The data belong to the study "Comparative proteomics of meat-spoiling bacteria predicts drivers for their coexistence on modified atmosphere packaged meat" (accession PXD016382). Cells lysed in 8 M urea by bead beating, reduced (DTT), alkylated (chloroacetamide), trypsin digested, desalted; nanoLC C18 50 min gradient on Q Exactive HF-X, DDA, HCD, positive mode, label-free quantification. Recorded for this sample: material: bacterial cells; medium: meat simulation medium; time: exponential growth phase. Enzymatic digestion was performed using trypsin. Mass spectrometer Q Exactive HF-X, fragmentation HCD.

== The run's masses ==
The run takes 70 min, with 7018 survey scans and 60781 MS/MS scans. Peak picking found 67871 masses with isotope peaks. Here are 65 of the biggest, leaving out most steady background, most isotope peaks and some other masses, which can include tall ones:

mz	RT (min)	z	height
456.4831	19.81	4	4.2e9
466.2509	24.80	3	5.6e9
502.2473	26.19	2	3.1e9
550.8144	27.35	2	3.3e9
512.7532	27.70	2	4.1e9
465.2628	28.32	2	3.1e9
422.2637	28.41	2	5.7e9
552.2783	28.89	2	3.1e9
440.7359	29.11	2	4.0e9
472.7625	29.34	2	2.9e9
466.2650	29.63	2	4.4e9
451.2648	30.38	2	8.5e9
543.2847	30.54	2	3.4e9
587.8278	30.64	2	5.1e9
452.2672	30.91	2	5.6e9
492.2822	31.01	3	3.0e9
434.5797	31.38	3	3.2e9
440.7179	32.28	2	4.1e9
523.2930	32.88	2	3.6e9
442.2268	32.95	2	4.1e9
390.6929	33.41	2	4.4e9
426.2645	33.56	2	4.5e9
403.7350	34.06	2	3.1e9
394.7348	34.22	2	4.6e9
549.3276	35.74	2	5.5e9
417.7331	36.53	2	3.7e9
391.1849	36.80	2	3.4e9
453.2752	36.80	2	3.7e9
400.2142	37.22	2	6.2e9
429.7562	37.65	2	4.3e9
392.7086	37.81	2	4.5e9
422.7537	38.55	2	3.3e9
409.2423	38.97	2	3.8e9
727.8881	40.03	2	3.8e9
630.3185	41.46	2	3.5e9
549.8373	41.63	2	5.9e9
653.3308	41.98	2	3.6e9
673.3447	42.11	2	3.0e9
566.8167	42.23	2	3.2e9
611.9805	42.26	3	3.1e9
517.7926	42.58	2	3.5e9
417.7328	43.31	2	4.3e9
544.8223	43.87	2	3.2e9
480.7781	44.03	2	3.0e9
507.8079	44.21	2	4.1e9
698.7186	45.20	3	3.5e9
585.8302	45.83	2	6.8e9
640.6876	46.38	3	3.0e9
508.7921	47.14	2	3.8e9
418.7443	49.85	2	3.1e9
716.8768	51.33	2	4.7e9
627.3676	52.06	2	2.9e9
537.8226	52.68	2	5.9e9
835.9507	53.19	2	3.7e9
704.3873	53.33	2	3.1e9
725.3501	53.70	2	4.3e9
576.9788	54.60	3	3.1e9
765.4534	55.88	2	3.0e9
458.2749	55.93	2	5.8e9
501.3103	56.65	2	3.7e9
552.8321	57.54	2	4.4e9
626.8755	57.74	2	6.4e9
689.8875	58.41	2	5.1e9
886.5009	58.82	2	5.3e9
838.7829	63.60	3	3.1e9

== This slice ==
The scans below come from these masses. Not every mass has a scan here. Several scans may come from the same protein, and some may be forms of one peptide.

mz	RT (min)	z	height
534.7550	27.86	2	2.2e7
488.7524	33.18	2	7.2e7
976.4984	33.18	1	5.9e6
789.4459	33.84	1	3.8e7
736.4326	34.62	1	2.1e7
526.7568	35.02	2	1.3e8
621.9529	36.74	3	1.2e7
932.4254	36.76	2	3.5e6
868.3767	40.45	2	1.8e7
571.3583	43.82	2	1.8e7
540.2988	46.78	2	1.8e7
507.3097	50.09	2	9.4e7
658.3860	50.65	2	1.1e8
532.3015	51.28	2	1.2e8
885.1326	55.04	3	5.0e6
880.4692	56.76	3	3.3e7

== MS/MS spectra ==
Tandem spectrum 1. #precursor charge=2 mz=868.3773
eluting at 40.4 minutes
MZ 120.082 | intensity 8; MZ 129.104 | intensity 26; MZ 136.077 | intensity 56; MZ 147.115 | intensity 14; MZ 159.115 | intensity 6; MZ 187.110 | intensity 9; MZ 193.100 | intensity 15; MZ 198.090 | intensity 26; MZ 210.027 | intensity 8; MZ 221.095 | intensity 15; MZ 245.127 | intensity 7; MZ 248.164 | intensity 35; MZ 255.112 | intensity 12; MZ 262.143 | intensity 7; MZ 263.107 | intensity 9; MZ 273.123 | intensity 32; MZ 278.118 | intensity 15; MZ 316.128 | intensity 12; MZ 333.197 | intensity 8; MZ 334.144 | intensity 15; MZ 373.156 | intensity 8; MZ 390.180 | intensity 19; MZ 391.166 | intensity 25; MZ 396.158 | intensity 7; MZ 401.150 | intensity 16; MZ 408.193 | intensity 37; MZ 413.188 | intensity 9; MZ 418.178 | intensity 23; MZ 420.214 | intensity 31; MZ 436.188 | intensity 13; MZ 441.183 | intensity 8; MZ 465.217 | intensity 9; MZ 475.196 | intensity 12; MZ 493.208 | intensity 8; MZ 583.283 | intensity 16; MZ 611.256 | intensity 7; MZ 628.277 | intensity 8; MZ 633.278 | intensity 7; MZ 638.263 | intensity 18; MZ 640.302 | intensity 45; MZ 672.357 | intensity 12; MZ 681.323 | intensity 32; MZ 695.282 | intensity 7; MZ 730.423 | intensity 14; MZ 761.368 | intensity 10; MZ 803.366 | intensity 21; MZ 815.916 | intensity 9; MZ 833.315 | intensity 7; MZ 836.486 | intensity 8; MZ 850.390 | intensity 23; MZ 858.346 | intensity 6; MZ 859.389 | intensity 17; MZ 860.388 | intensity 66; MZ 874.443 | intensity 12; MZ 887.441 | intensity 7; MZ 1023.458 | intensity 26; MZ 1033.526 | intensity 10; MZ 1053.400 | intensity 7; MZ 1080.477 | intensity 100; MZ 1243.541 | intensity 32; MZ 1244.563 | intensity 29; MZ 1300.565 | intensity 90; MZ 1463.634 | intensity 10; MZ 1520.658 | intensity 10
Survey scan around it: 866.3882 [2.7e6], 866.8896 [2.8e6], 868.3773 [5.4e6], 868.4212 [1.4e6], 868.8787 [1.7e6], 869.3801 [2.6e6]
Proposed peptide: GSAGYGYGYGYGYGDTK - 0.99
From: Tyrosine-protein kinase CpsD (KIJ12_08760, A0A9Q3SZW0)
Assignments: y1-H2O = 129.104, immonium Y = 136.077, y1 = 147.115, GY-CO internal = 193.100, b3-H2O = 198.090, GY internal = 221.095, a4 = 245.127, y2 = 248.164, b4-H2O = 255.112, b4 = 273.123, GYG internal = 278.118, a5 = 408.193, b5-H2O = 418.178, y4 = 420.214, b5 = 436.188, GYGY internal = 441.183, a6 = 465.217, b6-H2O = 475.196, b6 = 493.208, y5 = 583.283, b7-H2O = 638.263, y6 = 640.302, b8-H2O = 695.282, y7 = 803.366, b9-H2O = 858.346, y8 = 860.388, y9 = 1023.458, y10 = 1080.477, y11 = 1243.541, y12 = 1300.565, y13 = 1463.634, y14 = 1520.658

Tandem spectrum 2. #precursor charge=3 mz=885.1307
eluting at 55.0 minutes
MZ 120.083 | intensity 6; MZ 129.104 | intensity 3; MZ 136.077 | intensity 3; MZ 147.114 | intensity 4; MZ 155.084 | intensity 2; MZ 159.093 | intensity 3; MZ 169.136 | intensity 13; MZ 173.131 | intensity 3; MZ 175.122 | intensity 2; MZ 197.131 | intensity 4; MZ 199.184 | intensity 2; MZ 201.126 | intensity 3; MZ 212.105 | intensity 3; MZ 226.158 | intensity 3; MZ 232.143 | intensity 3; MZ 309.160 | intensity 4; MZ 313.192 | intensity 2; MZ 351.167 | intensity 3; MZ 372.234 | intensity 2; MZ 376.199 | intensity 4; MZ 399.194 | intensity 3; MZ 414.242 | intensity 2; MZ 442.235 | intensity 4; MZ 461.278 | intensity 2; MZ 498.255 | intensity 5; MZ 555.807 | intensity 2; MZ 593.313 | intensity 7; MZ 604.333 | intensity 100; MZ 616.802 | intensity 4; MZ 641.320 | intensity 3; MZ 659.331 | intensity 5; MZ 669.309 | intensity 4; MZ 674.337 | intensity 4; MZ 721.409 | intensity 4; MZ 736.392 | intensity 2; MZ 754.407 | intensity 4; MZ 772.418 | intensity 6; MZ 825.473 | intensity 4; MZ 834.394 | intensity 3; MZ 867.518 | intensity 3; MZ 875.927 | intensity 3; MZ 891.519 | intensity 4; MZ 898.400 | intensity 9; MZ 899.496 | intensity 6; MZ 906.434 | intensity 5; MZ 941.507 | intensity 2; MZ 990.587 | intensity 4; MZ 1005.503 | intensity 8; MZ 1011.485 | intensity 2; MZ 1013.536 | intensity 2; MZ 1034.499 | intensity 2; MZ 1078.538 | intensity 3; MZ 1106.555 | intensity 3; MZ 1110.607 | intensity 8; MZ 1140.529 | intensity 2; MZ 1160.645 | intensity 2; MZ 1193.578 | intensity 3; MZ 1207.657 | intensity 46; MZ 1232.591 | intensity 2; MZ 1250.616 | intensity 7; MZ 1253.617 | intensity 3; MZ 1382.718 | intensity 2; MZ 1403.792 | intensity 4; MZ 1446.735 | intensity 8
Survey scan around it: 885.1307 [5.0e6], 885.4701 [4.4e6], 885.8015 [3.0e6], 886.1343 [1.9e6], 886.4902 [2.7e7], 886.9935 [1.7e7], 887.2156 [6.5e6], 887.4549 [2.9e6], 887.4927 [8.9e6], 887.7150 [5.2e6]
Proposed peptide: TSM(+15.99)DKLDVVTSGPVPPNPAELLGSGR - 0.99
From: Tyrosine-protein kinase CpsD (KIJ12_08760, A0A9Q3SZW0)
Assignments: GP internal = 155.084, PV-CO internal = 169.136, VT-CO internal = 173.131, y1 = 175.122, PV internal = 197.131, VT internal = 201.126, PN internal = 212.105, y2 = 232.143, PPN internal = 309.160, y4 = 376.199, y11(2+) = 555.807, y12(2+) = 604.333, b12-H2O(2+) = 616.802, b13(2+) = 674.337, y9 = 899.496, b8 = 906.434, b9-CH4SO = 941.507, b9 = 1005.503, b10 = 1106.555, y11 = 1110.607, b11 = 1193.578, y12 = 1207.657, b12-H2O = 1232.591, b12 = 1250.616, y14 = 1403.792, b14 = 1446.735

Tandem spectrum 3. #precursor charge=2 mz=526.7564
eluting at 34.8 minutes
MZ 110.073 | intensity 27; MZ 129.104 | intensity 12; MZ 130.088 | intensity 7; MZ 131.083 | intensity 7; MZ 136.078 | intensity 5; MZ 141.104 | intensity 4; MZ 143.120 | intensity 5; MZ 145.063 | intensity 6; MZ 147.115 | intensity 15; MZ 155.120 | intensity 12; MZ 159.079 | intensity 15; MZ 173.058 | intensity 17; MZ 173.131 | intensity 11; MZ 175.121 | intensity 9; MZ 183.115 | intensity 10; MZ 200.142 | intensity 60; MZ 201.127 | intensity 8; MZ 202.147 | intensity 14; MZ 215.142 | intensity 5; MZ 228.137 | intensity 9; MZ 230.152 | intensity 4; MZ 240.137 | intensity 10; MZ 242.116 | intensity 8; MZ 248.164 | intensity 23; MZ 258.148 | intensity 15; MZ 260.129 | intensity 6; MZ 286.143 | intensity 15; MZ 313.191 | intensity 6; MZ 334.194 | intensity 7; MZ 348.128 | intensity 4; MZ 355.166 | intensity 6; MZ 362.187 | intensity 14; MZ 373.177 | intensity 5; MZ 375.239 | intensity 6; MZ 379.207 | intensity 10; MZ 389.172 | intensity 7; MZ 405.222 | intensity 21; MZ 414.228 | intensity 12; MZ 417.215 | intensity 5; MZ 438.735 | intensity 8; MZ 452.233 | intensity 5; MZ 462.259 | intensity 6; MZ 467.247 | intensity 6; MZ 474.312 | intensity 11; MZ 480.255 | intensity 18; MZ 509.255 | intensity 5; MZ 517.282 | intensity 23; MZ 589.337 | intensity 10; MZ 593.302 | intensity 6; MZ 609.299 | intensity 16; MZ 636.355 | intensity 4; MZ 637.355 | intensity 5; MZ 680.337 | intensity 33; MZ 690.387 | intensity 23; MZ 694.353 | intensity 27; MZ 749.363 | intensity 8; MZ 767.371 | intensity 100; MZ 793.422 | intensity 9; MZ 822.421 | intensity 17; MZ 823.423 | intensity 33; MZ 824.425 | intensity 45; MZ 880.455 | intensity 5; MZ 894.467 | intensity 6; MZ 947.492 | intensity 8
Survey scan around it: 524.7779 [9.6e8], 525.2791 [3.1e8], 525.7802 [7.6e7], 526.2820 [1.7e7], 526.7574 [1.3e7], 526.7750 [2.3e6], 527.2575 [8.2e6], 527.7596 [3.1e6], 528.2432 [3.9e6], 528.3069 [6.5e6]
Proposed peptide: DGLSAETMTK - 0.99
From: Tyrosine-protein kinase CpsD (KIJ12_08760, A0A9Q3SZW0)
Assignments: y1-H2O = 129.104, y1-NH3 = 130.088, a2 = 145.063, y1 = 147.115, b2 = 173.058, y2-H2O = 230.152, y2 = 248.164, a3 = 258.148, b3 = 286.143, b4-H2O = 355.166, b4 = 373.177, y3 = 379.207, SAET internal = 389.172, y4 = 480.255, y5 = 609.299, y6 = 680.337, y7-H2O = 749.363, y7 = 767.371, y8 = 880.455
Further peaks fit a co-eluting peptide: TGTVTMDVTK [z=2] - b2 = 159.079, b3 = 260.129, y4 = 462.259, y5 = 593.302, y6 = 694.353, y7 = 793.422, y8 = 894.467

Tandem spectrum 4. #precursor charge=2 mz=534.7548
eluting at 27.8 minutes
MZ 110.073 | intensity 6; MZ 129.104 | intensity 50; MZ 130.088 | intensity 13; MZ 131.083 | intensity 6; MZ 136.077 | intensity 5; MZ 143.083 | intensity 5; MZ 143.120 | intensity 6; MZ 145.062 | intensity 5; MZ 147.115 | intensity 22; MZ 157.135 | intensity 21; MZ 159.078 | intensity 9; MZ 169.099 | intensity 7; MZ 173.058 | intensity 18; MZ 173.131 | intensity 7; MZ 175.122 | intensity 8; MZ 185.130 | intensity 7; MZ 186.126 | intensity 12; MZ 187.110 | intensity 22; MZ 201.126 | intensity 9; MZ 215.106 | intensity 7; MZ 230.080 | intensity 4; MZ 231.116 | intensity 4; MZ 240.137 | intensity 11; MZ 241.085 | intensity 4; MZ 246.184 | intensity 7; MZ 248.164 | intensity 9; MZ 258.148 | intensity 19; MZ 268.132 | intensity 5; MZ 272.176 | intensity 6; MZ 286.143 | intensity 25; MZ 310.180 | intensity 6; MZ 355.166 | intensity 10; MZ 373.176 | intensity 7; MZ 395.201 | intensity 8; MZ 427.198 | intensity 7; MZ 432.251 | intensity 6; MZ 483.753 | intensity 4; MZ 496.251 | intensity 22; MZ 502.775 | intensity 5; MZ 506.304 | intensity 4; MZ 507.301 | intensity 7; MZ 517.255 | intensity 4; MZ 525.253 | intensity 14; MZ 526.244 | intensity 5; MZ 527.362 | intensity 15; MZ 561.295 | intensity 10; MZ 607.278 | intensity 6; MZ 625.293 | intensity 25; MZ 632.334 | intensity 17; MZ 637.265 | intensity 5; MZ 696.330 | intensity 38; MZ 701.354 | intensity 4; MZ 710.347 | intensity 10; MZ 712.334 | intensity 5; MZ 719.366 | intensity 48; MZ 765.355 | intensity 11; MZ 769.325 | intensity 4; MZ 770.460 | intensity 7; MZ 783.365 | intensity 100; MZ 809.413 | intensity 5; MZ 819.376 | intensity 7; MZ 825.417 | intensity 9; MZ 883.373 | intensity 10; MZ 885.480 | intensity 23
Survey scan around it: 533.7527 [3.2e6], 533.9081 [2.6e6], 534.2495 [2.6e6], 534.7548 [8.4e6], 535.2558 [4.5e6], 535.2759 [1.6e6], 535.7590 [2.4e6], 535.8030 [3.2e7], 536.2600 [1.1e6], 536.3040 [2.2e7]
Relative to scan 3, this peptide measures about 16.00 Da heavier. The peaks in common include scan 3's b2, b3, b4, y1 and y2. Shifted by that mass: scan 3's y3 to 395.201, y4 to 496.251, y5 to 625.293, y6 to 696.330, y7 to 783.365.
Proposed peptide: DGLSAETM(+15.99)TK - 0.99
From: Tyrosine-protein kinase CpsD (KIJ12_08760, A0A9Q3SZW0)
Assignments: y1-H2O = 129.104, y1-NH3 = 130.088, SA-CO internal = 131.083, a2 = 145.062, y1 = 147.115, SA internal = 159.078, b2 = 173.058, LS-CO internal = 173.131, LS internal = 201.126, y2 = 248.164, a3 = 258.148, b3-H2O = 268.132, b3 = 286.143, b4-H2O = 355.166, b4 = 373.176, y3 = 395.201, y4-CH4SO = 432.251, y4 = 496.251, precursor-NH3(2+) = 526.244, y5-CH4SO = 561.295, y5-H2O = 607.278, y5 = 625.293, y6-CH4SO = 632.334, y6 = 696.330, y7-CH4SO = 719.366, y7-H2O = 765.355, y7 = 783.365

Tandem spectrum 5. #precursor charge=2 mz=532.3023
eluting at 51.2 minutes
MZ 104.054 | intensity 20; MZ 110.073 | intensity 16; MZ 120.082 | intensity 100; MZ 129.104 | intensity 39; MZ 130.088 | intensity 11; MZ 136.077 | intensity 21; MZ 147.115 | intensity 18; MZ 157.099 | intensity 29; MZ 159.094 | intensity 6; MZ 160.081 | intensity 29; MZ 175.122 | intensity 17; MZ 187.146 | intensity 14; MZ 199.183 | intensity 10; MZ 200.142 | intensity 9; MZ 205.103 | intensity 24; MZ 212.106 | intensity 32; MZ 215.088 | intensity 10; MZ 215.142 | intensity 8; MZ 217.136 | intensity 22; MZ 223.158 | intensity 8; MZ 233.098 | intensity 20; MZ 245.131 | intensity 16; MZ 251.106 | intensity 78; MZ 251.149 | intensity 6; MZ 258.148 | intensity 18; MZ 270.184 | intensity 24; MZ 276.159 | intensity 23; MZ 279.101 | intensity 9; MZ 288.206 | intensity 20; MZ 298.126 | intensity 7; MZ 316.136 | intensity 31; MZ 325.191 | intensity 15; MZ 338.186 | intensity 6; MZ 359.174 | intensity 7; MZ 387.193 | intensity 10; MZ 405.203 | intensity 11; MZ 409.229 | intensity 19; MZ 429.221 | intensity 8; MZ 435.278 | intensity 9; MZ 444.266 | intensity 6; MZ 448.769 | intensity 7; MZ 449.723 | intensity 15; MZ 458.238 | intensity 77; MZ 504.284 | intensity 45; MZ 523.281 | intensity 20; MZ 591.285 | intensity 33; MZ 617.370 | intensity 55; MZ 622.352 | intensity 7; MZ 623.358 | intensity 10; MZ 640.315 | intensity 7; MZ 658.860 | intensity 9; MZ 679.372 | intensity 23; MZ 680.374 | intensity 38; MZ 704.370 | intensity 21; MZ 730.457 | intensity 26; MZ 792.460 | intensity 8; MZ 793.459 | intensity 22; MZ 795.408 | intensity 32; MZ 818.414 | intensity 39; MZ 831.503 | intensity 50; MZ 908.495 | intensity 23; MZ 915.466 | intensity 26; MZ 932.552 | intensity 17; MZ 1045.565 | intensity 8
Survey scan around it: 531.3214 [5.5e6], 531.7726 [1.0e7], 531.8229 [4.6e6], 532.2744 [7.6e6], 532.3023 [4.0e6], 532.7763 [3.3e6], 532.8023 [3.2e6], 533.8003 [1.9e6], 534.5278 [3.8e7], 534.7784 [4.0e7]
Proposed peptide: MTTLISELR - 0.99
From: Tyrosine-protein kinase CpsD (KIJ12_08760, A0A9Q3SZW0)
Assignments: immonium M = 104.054, y1 = 175.122, a2 = 205.103, b2-H2O = 215.088, b2 = 233.098, y2 = 288.206, b3-H2O = 316.136, b4-H2O = 429.221, y4 = 504.284, y5 = 617.370, y6 = 730.457, y7 = 831.503, y8 = 932.552
Further peaks fit a co-eluting peptide: FPNIWEEK [z=2] - y1 = 147.115, b2 = 245.131, y2 = 276.159, b3 = 359.174, y3 = 405.203, y4 = 591.285, y5 = 704.370, y6 = 818.414, y7 = 915.466

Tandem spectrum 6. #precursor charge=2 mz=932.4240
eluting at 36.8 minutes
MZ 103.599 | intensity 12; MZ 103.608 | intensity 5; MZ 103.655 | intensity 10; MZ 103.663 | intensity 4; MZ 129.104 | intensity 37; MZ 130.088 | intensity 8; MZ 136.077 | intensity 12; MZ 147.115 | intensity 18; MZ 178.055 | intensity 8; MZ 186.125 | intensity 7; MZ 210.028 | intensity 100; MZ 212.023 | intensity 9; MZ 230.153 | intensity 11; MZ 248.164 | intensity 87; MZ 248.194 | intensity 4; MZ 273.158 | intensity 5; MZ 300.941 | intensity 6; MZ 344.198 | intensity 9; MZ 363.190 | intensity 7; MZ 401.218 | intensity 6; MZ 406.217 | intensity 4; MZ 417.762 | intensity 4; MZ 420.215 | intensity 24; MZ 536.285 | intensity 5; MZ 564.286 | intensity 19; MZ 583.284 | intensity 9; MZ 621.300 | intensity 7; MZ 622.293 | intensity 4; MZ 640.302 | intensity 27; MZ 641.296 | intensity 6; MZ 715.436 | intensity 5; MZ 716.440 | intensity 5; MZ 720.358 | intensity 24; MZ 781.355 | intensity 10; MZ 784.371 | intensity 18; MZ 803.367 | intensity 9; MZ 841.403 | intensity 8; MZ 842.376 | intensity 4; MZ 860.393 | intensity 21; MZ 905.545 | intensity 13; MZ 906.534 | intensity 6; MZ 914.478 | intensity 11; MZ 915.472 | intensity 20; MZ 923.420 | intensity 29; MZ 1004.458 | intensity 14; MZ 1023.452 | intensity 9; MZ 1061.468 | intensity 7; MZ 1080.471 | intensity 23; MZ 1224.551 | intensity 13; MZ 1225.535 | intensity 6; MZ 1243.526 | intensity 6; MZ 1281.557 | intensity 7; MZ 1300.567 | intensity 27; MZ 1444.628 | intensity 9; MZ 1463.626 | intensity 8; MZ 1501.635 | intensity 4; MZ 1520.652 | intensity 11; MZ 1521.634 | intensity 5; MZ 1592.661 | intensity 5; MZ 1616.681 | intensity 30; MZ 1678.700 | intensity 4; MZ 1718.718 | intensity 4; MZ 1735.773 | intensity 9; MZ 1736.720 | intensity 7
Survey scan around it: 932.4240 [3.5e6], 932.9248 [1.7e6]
Against scan 1, the neutral mass is about 128.09 Da heavier. The peaks in common include scan 1's y7, y8, y9, y10, y11, y12, y13 and y14. Moved by the same mass: scan 1's b4 to 401.218 (b5 here), b5 to 564.286 (b6 here), b6 to 621.300 (b7 here).
Proposed peptide: KGSAGYGYGYGYGYGDTK - 0.99
From: Tyrosine-protein kinase CpsD (KIJ12_08760, A0A9Q3SZW0)
Assignments: y1-H2O = 129.104, y1-NH3 = 130.088, immonium Y = 136.077, y1 = 147.115, b2 = 186.125, y2-H2O = 230.153, y2 = 248.164, b3 = 273.158, b4 = 344.198, y3 = 363.190, b5 = 401.218, y4 = 420.215, a6 = 536.285, b6 = 564.286, y5 = 583.284, b7 = 621.300, y6-H2O = 622.293, y6 = 640.302, b13(2+) = 641.296, b8 = 784.371, y7 = 803.367, b9 = 841.403, y8-H2O = 842.376, y8 = 860.393, precursor-H2O(2+) = 923.420, b10 = 1004.458, y9 = 1023.452, b11 = 1061.468, y10 = 1080.471, b12 = 1224.551, y11-H2O = 1225.535, y11 = 1243.526, b13 = 1281.557, y12 = 1300.567, b14 = 1444.628, y13 = 1463.626, b15 = 1501.635, y14 = 1520.652, b16 = 1616.681, y16 = 1678.700, y17-NH3 = 1718.718

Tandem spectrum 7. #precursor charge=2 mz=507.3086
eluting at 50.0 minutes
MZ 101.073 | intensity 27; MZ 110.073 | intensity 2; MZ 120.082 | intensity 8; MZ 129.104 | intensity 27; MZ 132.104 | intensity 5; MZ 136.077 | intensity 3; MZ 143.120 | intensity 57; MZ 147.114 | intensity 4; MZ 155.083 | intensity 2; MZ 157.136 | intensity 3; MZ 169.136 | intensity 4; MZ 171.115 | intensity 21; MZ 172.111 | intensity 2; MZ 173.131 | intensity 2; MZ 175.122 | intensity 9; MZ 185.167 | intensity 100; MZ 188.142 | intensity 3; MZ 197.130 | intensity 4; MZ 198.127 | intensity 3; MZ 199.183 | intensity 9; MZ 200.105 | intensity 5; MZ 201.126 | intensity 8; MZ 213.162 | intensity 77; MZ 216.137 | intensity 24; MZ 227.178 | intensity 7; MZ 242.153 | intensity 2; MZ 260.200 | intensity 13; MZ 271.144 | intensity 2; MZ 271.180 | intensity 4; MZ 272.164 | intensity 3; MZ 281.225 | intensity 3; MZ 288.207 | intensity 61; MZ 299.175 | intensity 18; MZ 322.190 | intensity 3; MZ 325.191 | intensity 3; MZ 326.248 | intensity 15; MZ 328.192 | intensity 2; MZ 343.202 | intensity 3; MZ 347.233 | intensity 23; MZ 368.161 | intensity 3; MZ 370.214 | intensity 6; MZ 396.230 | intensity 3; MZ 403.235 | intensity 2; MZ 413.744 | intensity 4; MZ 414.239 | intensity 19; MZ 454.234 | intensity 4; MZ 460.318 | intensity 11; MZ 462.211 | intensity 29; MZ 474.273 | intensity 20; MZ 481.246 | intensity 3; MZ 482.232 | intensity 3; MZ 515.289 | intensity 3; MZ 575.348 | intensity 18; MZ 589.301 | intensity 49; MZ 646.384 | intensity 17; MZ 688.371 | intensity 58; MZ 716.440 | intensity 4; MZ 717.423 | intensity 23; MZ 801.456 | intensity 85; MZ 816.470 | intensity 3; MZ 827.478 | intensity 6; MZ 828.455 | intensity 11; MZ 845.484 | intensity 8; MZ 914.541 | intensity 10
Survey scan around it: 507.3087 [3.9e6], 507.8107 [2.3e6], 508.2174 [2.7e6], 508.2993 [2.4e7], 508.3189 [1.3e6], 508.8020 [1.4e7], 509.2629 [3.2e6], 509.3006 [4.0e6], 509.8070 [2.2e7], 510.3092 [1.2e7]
Proposed peptide: VLLVDADLR - 0.99
From: Tyrosine-protein kinase CpsD (KIJ12_08760, A0A9Q3SZW0)
Assignments: y1 = 175.122, a2 = 185.167, LL-CO internal = 199.183, b2 = 213.162, LL internal = 227.178, y2-NH3 = 271.180, y2 = 288.207, b3 = 326.248, LVD internal = 328.192, y3 = 403.235, y4 = 474.273, y5 = 589.301, y6 = 688.371, y7 = 801.456, y8 = 914.541

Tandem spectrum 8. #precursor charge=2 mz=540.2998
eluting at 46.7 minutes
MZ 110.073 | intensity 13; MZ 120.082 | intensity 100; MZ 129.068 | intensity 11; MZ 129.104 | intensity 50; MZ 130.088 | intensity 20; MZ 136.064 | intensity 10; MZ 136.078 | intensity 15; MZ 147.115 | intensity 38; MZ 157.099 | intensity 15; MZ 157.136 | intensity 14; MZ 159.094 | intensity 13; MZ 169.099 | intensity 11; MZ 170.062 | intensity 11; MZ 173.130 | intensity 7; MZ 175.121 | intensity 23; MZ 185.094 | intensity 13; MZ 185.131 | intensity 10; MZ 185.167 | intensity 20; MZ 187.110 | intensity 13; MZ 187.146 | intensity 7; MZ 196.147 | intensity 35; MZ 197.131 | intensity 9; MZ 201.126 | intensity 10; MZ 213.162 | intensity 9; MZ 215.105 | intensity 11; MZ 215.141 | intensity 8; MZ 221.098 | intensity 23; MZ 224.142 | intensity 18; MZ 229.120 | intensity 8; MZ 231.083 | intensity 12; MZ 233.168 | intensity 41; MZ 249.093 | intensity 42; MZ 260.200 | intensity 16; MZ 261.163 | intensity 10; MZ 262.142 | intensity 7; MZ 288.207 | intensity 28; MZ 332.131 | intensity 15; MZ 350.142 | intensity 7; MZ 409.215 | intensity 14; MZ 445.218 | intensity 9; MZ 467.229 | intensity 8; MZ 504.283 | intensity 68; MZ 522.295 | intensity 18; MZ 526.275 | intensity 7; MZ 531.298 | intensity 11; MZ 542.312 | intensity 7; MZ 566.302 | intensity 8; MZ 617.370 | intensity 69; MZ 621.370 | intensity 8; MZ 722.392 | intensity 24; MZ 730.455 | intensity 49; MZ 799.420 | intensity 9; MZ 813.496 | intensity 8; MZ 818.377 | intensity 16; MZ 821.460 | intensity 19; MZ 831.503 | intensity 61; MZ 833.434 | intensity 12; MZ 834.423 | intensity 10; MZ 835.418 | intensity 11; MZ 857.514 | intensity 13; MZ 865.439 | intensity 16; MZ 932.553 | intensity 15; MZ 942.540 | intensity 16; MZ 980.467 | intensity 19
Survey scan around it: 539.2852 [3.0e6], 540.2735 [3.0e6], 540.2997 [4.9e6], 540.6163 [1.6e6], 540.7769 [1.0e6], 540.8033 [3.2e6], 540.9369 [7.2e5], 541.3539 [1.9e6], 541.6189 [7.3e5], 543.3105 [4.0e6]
Relative to scan 5, the neutral mass is about 16.00 Da heavier. Recurring here: that scan's y1, y2, y4, y5, y6, y7 and y8. Shifted by that mass: scan 5's b2 to 249.093.
Proposed peptide: M(+15.99)TTLISELR - 0.99
From: Tyrosine-protein kinase CpsD (KIJ12_08760, A0A9Q3SZW0)
Assignments: y1 = 175.121, b2-CH4SO = 185.094, a2 = 221.098, b2-H2O = 231.083, b2 = 249.093, y2 = 288.207, b3-H2O = 332.131, b3 = 350.142, b4-H2O = 445.218, y4 = 504.283, precursor-H2O(2+) = 531.298, y5 = 617.370, y6 = 730.455, y7-H2O = 813.496, y7 = 831.503, y8 = 932.553

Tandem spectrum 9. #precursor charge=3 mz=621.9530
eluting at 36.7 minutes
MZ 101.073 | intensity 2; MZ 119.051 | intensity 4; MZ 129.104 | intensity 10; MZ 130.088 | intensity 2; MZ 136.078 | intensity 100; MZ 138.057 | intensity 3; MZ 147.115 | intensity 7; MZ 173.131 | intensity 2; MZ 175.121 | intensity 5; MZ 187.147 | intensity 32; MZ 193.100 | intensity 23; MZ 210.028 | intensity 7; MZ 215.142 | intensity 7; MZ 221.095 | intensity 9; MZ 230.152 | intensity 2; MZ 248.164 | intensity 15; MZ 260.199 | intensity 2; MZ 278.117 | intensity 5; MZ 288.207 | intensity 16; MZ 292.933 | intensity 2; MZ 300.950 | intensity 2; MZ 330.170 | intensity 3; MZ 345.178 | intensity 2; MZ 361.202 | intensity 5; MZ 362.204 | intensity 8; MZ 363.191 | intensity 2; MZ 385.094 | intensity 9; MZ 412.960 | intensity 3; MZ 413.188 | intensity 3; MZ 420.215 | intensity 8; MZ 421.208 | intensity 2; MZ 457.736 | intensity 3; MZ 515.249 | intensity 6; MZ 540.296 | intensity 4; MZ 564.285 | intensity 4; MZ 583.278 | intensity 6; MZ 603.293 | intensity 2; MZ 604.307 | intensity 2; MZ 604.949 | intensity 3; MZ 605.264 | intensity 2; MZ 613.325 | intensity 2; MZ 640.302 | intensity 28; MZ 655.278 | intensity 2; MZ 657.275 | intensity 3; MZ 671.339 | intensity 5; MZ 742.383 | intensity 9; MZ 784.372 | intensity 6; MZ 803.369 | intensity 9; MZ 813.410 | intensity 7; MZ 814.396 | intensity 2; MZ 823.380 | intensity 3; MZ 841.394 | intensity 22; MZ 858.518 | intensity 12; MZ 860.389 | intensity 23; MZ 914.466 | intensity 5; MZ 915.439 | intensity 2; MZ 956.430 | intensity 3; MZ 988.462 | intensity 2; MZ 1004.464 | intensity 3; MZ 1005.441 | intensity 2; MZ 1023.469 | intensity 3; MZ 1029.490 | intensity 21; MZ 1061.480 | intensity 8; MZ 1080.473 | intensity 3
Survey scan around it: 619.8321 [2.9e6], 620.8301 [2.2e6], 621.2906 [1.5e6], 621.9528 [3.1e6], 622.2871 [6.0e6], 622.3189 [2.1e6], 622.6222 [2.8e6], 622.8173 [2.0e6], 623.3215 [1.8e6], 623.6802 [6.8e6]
The same neutral mass as scan 6, in a different charge state and at about the same time. Recurring here: scan 6's y2, y3, y4, y5, y6, y7, y8 and y10.
Proposed peptide: KGSAGYGYGYGYGYGDTK - 0.99
From: Tyrosine-protein kinase CpsD (KIJ12_08760, A0A9Q3SZW0)
Assignments: y1-H2O = 129.104, y1-NH3 = 130.088, immonium Y = 136.078, y1 = 147.115, GY-CO internal = 193.100, GY internal = 221.095, y2-H2O = 230.152, y2 = 248.164, GYG internal = 278.117, y3-H2O = 345.178, y3 = 363.191, y4 = 420.215, b6 = 564.285, y5 = 583.278, b7-H2O = 603.293, y6 = 640.302, b8 = 784.372, y7 = 803.369, b9-H2O = 823.380, b9 = 841.394, y8 = 860.389, b10 = 1004.464, y9-H2O = 1005.441, b11 = 1061.480, y10 = 1080.473

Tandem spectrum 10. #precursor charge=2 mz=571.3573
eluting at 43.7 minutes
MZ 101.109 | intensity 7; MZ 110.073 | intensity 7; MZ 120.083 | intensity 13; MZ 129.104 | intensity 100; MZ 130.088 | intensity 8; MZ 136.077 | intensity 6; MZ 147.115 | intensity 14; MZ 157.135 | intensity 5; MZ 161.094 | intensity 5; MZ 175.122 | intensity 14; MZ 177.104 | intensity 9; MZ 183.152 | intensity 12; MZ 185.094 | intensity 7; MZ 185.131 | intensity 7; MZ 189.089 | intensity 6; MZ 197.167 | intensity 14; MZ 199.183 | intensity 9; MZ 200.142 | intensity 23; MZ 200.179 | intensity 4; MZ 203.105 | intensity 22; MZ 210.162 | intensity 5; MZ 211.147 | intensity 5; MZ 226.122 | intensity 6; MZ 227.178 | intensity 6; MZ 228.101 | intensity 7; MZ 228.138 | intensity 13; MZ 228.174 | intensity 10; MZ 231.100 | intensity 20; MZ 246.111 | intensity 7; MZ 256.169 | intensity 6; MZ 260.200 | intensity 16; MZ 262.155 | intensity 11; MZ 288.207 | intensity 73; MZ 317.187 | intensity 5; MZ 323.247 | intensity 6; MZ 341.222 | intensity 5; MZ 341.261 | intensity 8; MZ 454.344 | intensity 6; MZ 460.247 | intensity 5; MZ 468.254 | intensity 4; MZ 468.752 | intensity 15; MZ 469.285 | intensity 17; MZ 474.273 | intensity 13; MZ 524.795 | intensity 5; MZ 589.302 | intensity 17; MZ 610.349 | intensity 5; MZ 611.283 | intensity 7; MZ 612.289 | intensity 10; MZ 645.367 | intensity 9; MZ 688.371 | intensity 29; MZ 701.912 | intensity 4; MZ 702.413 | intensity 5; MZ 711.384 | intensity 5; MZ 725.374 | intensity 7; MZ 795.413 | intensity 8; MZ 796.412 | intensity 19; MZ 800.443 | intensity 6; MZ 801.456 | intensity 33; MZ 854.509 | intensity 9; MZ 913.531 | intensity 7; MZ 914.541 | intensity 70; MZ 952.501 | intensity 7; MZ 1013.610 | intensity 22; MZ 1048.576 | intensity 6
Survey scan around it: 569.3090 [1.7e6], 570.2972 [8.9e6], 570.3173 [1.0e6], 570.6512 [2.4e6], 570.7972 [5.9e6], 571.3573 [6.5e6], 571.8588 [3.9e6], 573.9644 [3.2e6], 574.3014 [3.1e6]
Compared with scan 7, this peptide measures about 128.10 Da heavier. Shared peaks include scan 7's y1, y2, y4, y5, y6, y7 and y8. Shifted by that mass: that scan's b2 to 341.261 (b3 here), b3 to 454.344 (b4 here).
Proposed peptide: KVLLVDADLR - 0.99
From: Tyrosine-protein kinase CpsD (KIJ12_08760, A0A9Q3SZW0)
Assignments: a1 = 101.109, y1 = 175.122, a2 = 200.179, b2-H2O = 210.162, b2-NH3 = 211.147, b2 = 228.174, y2 = 288.207, b3-H2O = 323.247, b3 = 341.261, b4 = 454.344, y4 = 474.273, y5 = 589.302, y6 = 688.371, y7 = 801.456, b8 = 854.509, y8 = 914.541, y9 = 1013.610

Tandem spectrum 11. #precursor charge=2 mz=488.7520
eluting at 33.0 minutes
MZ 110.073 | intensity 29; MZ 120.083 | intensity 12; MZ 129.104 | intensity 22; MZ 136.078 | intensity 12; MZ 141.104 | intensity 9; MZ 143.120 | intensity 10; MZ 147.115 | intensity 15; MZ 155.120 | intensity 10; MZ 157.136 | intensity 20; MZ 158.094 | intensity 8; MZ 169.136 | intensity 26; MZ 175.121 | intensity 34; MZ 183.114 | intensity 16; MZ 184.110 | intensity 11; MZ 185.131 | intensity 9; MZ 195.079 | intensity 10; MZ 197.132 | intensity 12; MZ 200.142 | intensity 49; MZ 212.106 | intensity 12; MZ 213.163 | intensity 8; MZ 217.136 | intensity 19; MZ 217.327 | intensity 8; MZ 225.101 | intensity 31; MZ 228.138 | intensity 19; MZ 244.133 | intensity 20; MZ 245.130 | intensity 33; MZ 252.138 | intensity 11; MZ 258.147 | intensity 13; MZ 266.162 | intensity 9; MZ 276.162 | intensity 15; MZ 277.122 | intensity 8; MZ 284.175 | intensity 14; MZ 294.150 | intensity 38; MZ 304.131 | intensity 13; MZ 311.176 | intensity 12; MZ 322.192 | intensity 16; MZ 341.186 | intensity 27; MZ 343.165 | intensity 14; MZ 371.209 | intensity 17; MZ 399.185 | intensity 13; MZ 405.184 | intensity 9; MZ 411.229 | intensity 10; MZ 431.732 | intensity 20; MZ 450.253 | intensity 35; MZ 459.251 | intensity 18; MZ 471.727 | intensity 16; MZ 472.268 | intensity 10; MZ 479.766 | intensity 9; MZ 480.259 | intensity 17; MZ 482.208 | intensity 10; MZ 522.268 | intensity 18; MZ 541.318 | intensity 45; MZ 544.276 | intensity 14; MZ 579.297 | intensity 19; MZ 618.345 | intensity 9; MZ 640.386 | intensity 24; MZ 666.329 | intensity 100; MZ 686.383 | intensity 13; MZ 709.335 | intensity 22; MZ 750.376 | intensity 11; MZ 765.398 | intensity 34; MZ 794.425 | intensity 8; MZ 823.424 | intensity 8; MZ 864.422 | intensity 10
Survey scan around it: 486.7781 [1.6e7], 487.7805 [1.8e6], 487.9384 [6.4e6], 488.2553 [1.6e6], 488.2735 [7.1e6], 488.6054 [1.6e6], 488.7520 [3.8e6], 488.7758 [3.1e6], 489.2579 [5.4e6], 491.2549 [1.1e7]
Proposed peptide: NPVSEQFR - 0.99
From: Tyrosine-protein kinase CpsD (KIJ12_08760, A0A9Q3SZW0)
Assignments: immonium F = 120.083, y1-NH3 = 158.094, y1 = 175.121, a2 = 184.110, b2-NH3 = 195.079, b2 = 212.106, b3-NH3 = 294.150, b3 = 311.176, y2 = 322.192, EQF internal = 405.184, y7(2+) = 431.732, y3 = 450.253, y4 = 579.297, y5 = 666.329, y6 = 765.398
Further peaks fit a co-eluting peptide: NLSHQEIVGLSHK [z=3] - y1 = 147.115, b2 = 228.138, y2 = 284.175, y3 = 371.209, y5 = 541.318, y6 = 640.386, b6 = 709.335

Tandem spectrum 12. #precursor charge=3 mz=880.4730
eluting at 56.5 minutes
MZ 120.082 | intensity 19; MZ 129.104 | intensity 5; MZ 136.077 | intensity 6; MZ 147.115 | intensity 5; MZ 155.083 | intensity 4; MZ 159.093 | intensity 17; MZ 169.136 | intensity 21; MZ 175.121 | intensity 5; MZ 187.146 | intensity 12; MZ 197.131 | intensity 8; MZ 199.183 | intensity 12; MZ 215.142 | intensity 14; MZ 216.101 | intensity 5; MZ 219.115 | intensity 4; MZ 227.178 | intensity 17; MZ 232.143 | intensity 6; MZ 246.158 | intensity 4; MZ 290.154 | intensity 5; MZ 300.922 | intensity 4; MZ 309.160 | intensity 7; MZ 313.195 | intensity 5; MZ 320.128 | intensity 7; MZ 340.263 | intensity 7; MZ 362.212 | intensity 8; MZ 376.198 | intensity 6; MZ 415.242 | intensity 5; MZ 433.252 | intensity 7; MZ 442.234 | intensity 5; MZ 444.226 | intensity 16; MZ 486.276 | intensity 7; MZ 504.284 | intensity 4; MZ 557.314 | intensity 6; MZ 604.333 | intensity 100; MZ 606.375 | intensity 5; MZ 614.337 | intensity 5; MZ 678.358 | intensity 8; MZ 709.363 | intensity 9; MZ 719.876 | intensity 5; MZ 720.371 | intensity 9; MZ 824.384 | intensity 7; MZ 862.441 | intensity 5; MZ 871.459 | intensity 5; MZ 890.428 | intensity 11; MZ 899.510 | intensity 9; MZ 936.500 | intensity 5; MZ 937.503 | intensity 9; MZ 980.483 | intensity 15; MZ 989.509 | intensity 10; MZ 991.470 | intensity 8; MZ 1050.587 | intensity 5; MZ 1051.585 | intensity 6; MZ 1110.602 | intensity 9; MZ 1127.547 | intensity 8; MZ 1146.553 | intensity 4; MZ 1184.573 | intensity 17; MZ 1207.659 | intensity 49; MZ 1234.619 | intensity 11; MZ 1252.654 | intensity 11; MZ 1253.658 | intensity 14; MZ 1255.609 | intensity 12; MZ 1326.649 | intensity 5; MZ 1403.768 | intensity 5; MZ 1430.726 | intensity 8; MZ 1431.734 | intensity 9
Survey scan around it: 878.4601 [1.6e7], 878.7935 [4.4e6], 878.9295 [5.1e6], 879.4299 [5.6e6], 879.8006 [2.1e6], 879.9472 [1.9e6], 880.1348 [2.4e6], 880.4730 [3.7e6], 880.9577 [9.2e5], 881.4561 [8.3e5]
Proposed peptide: TSMDKLDVVTSGPVPPNPAELLGSGR picked at isotope +2 - 0.90
From: Tyrosine-protein kinase CpsD (KIJ12_08760, A0A9Q3SZW0)
Assignments: y1 = 175.121, y2 = 232.143, PPN internal = 309.160, b3 = 320.128, y4 = 376.198, y12(2+) = 604.333, a8 = 862.441, b8 = 890.428, y9 = 899.510, b9 = 989.509, y11 = 1110.602, y12 = 1207.659, b12 = 1234.619, y14 = 1403.768, b14 = 1430.726, b14 isotope = 1431.734

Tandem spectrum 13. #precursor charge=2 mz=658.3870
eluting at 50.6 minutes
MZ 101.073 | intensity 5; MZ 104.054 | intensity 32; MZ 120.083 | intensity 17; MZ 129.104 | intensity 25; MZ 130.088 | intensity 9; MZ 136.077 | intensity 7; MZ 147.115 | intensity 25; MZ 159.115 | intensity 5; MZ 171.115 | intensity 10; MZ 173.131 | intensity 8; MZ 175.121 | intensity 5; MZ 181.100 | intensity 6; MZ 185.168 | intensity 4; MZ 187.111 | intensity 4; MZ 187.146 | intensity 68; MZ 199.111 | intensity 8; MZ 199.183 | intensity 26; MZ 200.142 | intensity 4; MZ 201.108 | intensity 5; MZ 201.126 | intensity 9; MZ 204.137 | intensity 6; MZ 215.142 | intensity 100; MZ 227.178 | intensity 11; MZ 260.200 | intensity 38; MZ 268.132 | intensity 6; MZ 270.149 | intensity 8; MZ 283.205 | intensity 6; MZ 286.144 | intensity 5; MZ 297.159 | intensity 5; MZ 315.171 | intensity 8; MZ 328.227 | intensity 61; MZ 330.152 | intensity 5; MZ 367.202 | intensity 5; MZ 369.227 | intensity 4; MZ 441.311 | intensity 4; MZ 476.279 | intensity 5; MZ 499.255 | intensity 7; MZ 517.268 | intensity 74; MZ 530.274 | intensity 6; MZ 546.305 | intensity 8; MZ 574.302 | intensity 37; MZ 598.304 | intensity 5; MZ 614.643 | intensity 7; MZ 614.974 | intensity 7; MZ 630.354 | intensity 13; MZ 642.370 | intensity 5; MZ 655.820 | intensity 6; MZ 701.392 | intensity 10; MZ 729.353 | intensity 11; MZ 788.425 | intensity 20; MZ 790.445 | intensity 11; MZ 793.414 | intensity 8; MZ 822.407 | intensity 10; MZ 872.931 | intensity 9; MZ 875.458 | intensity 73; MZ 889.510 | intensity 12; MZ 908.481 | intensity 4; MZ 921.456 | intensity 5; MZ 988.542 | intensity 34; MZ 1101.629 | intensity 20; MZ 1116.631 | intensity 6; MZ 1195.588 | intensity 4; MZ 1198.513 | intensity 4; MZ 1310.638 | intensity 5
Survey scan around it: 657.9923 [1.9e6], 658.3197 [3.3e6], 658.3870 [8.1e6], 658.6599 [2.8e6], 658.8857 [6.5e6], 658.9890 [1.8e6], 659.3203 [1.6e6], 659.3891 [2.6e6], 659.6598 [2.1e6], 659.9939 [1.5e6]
Proposed peptide: TLLISSALPSEGK - 0.99
From: Tyrosine-protein kinase CpsD (KIJ12_08760, A0A9Q3SZW0)
Assignments: y1-H2O = 129.104, y1-NH3 = 130.088, y1 = 147.115, IS-CO internal = 173.131, y2-NH3 = 187.111, a2 = 187.146, LL-CO internal = 199.183, IS internal = 201.126, y2 = 204.137, b2 = 215.142, LL internal = 227.178, y3-H2O = 315.171, b3 = 328.227, b4 = 441.311, y5-H2O = 499.255, y5 = 517.268, y6 = 630.354, y7 = 701.392, y8 = 788.425, y9 = 875.458, y10 = 988.542, y11 = 1101.629

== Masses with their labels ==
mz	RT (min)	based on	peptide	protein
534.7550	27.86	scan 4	DGLSAETM(+15.99)TK	Tyrosine-protein kinase CpsD (A0A9Q3SZW0)
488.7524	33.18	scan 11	NPVSEQFR	Tyrosine-protein kinase CpsD (A0A9Q3SZW0)
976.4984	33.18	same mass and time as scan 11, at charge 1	NPVSEQFR	Tyrosine-protein kinase CpsD (A0A9Q3SZW0)
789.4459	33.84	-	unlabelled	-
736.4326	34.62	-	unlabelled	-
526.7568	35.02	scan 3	DGLSAETMTK	Tyrosine-protein kinase CpsD (A0A9Q3SZW0)
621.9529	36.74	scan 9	KGSAGYGYGYGYGYGDTK	Tyrosine-protein kinase CpsD (A0A9Q3SZW0)
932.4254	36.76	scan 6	KGSAGYGYGYGYGYGDTK	Tyrosine-protein kinase CpsD (A0A9Q3SZW0)
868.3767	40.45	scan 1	GSAGYGYGYGYGYGDTK	Tyrosine-protein kinase CpsD (A0A9Q3SZW0)
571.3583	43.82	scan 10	KVLLVDADLR	Tyrosine-protein kinase CpsD (A0A9Q3SZW0)
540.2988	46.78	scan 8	M(+15.99)TTLISELR	Tyrosine-protein kinase CpsD (A0A9Q3SZW0)
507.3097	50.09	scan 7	VLLVDADLR	Tyrosine-protein kinase CpsD (A0A9Q3SZW0)
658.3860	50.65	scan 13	TLLISSALPSEGK	Tyrosine-protein kinase CpsD (A0A9Q3SZW0)
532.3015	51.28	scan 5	MTTLISELR	Tyrosine-protein kinase CpsD (A0A9Q3SZW0)
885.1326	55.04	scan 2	TSM(+15.99)DKLDVVTSGPVPPNPAELLGSGR	Tyrosine-protein kinase CpsD (A0A9Q3SZW0)
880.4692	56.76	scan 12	TSMDKLDVVTSGPVPPNPAELLGSGR picked at isotope +2	Tyrosine-protein kinase CpsD (A0A9Q3SZW0)

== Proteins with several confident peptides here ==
- Scans 1, 2, 3, 4, 5, 6, 7, 8, 9, 10, 11, 12 and 13: 9 peptides of Tyrosine-protein kinase CpsD (KIJ12_08760, A0A9Q3SZW0). These scans cover residues 13-22, 34-41, 59-71, 88-97, 131-165 and 235-252 of its 254 residues.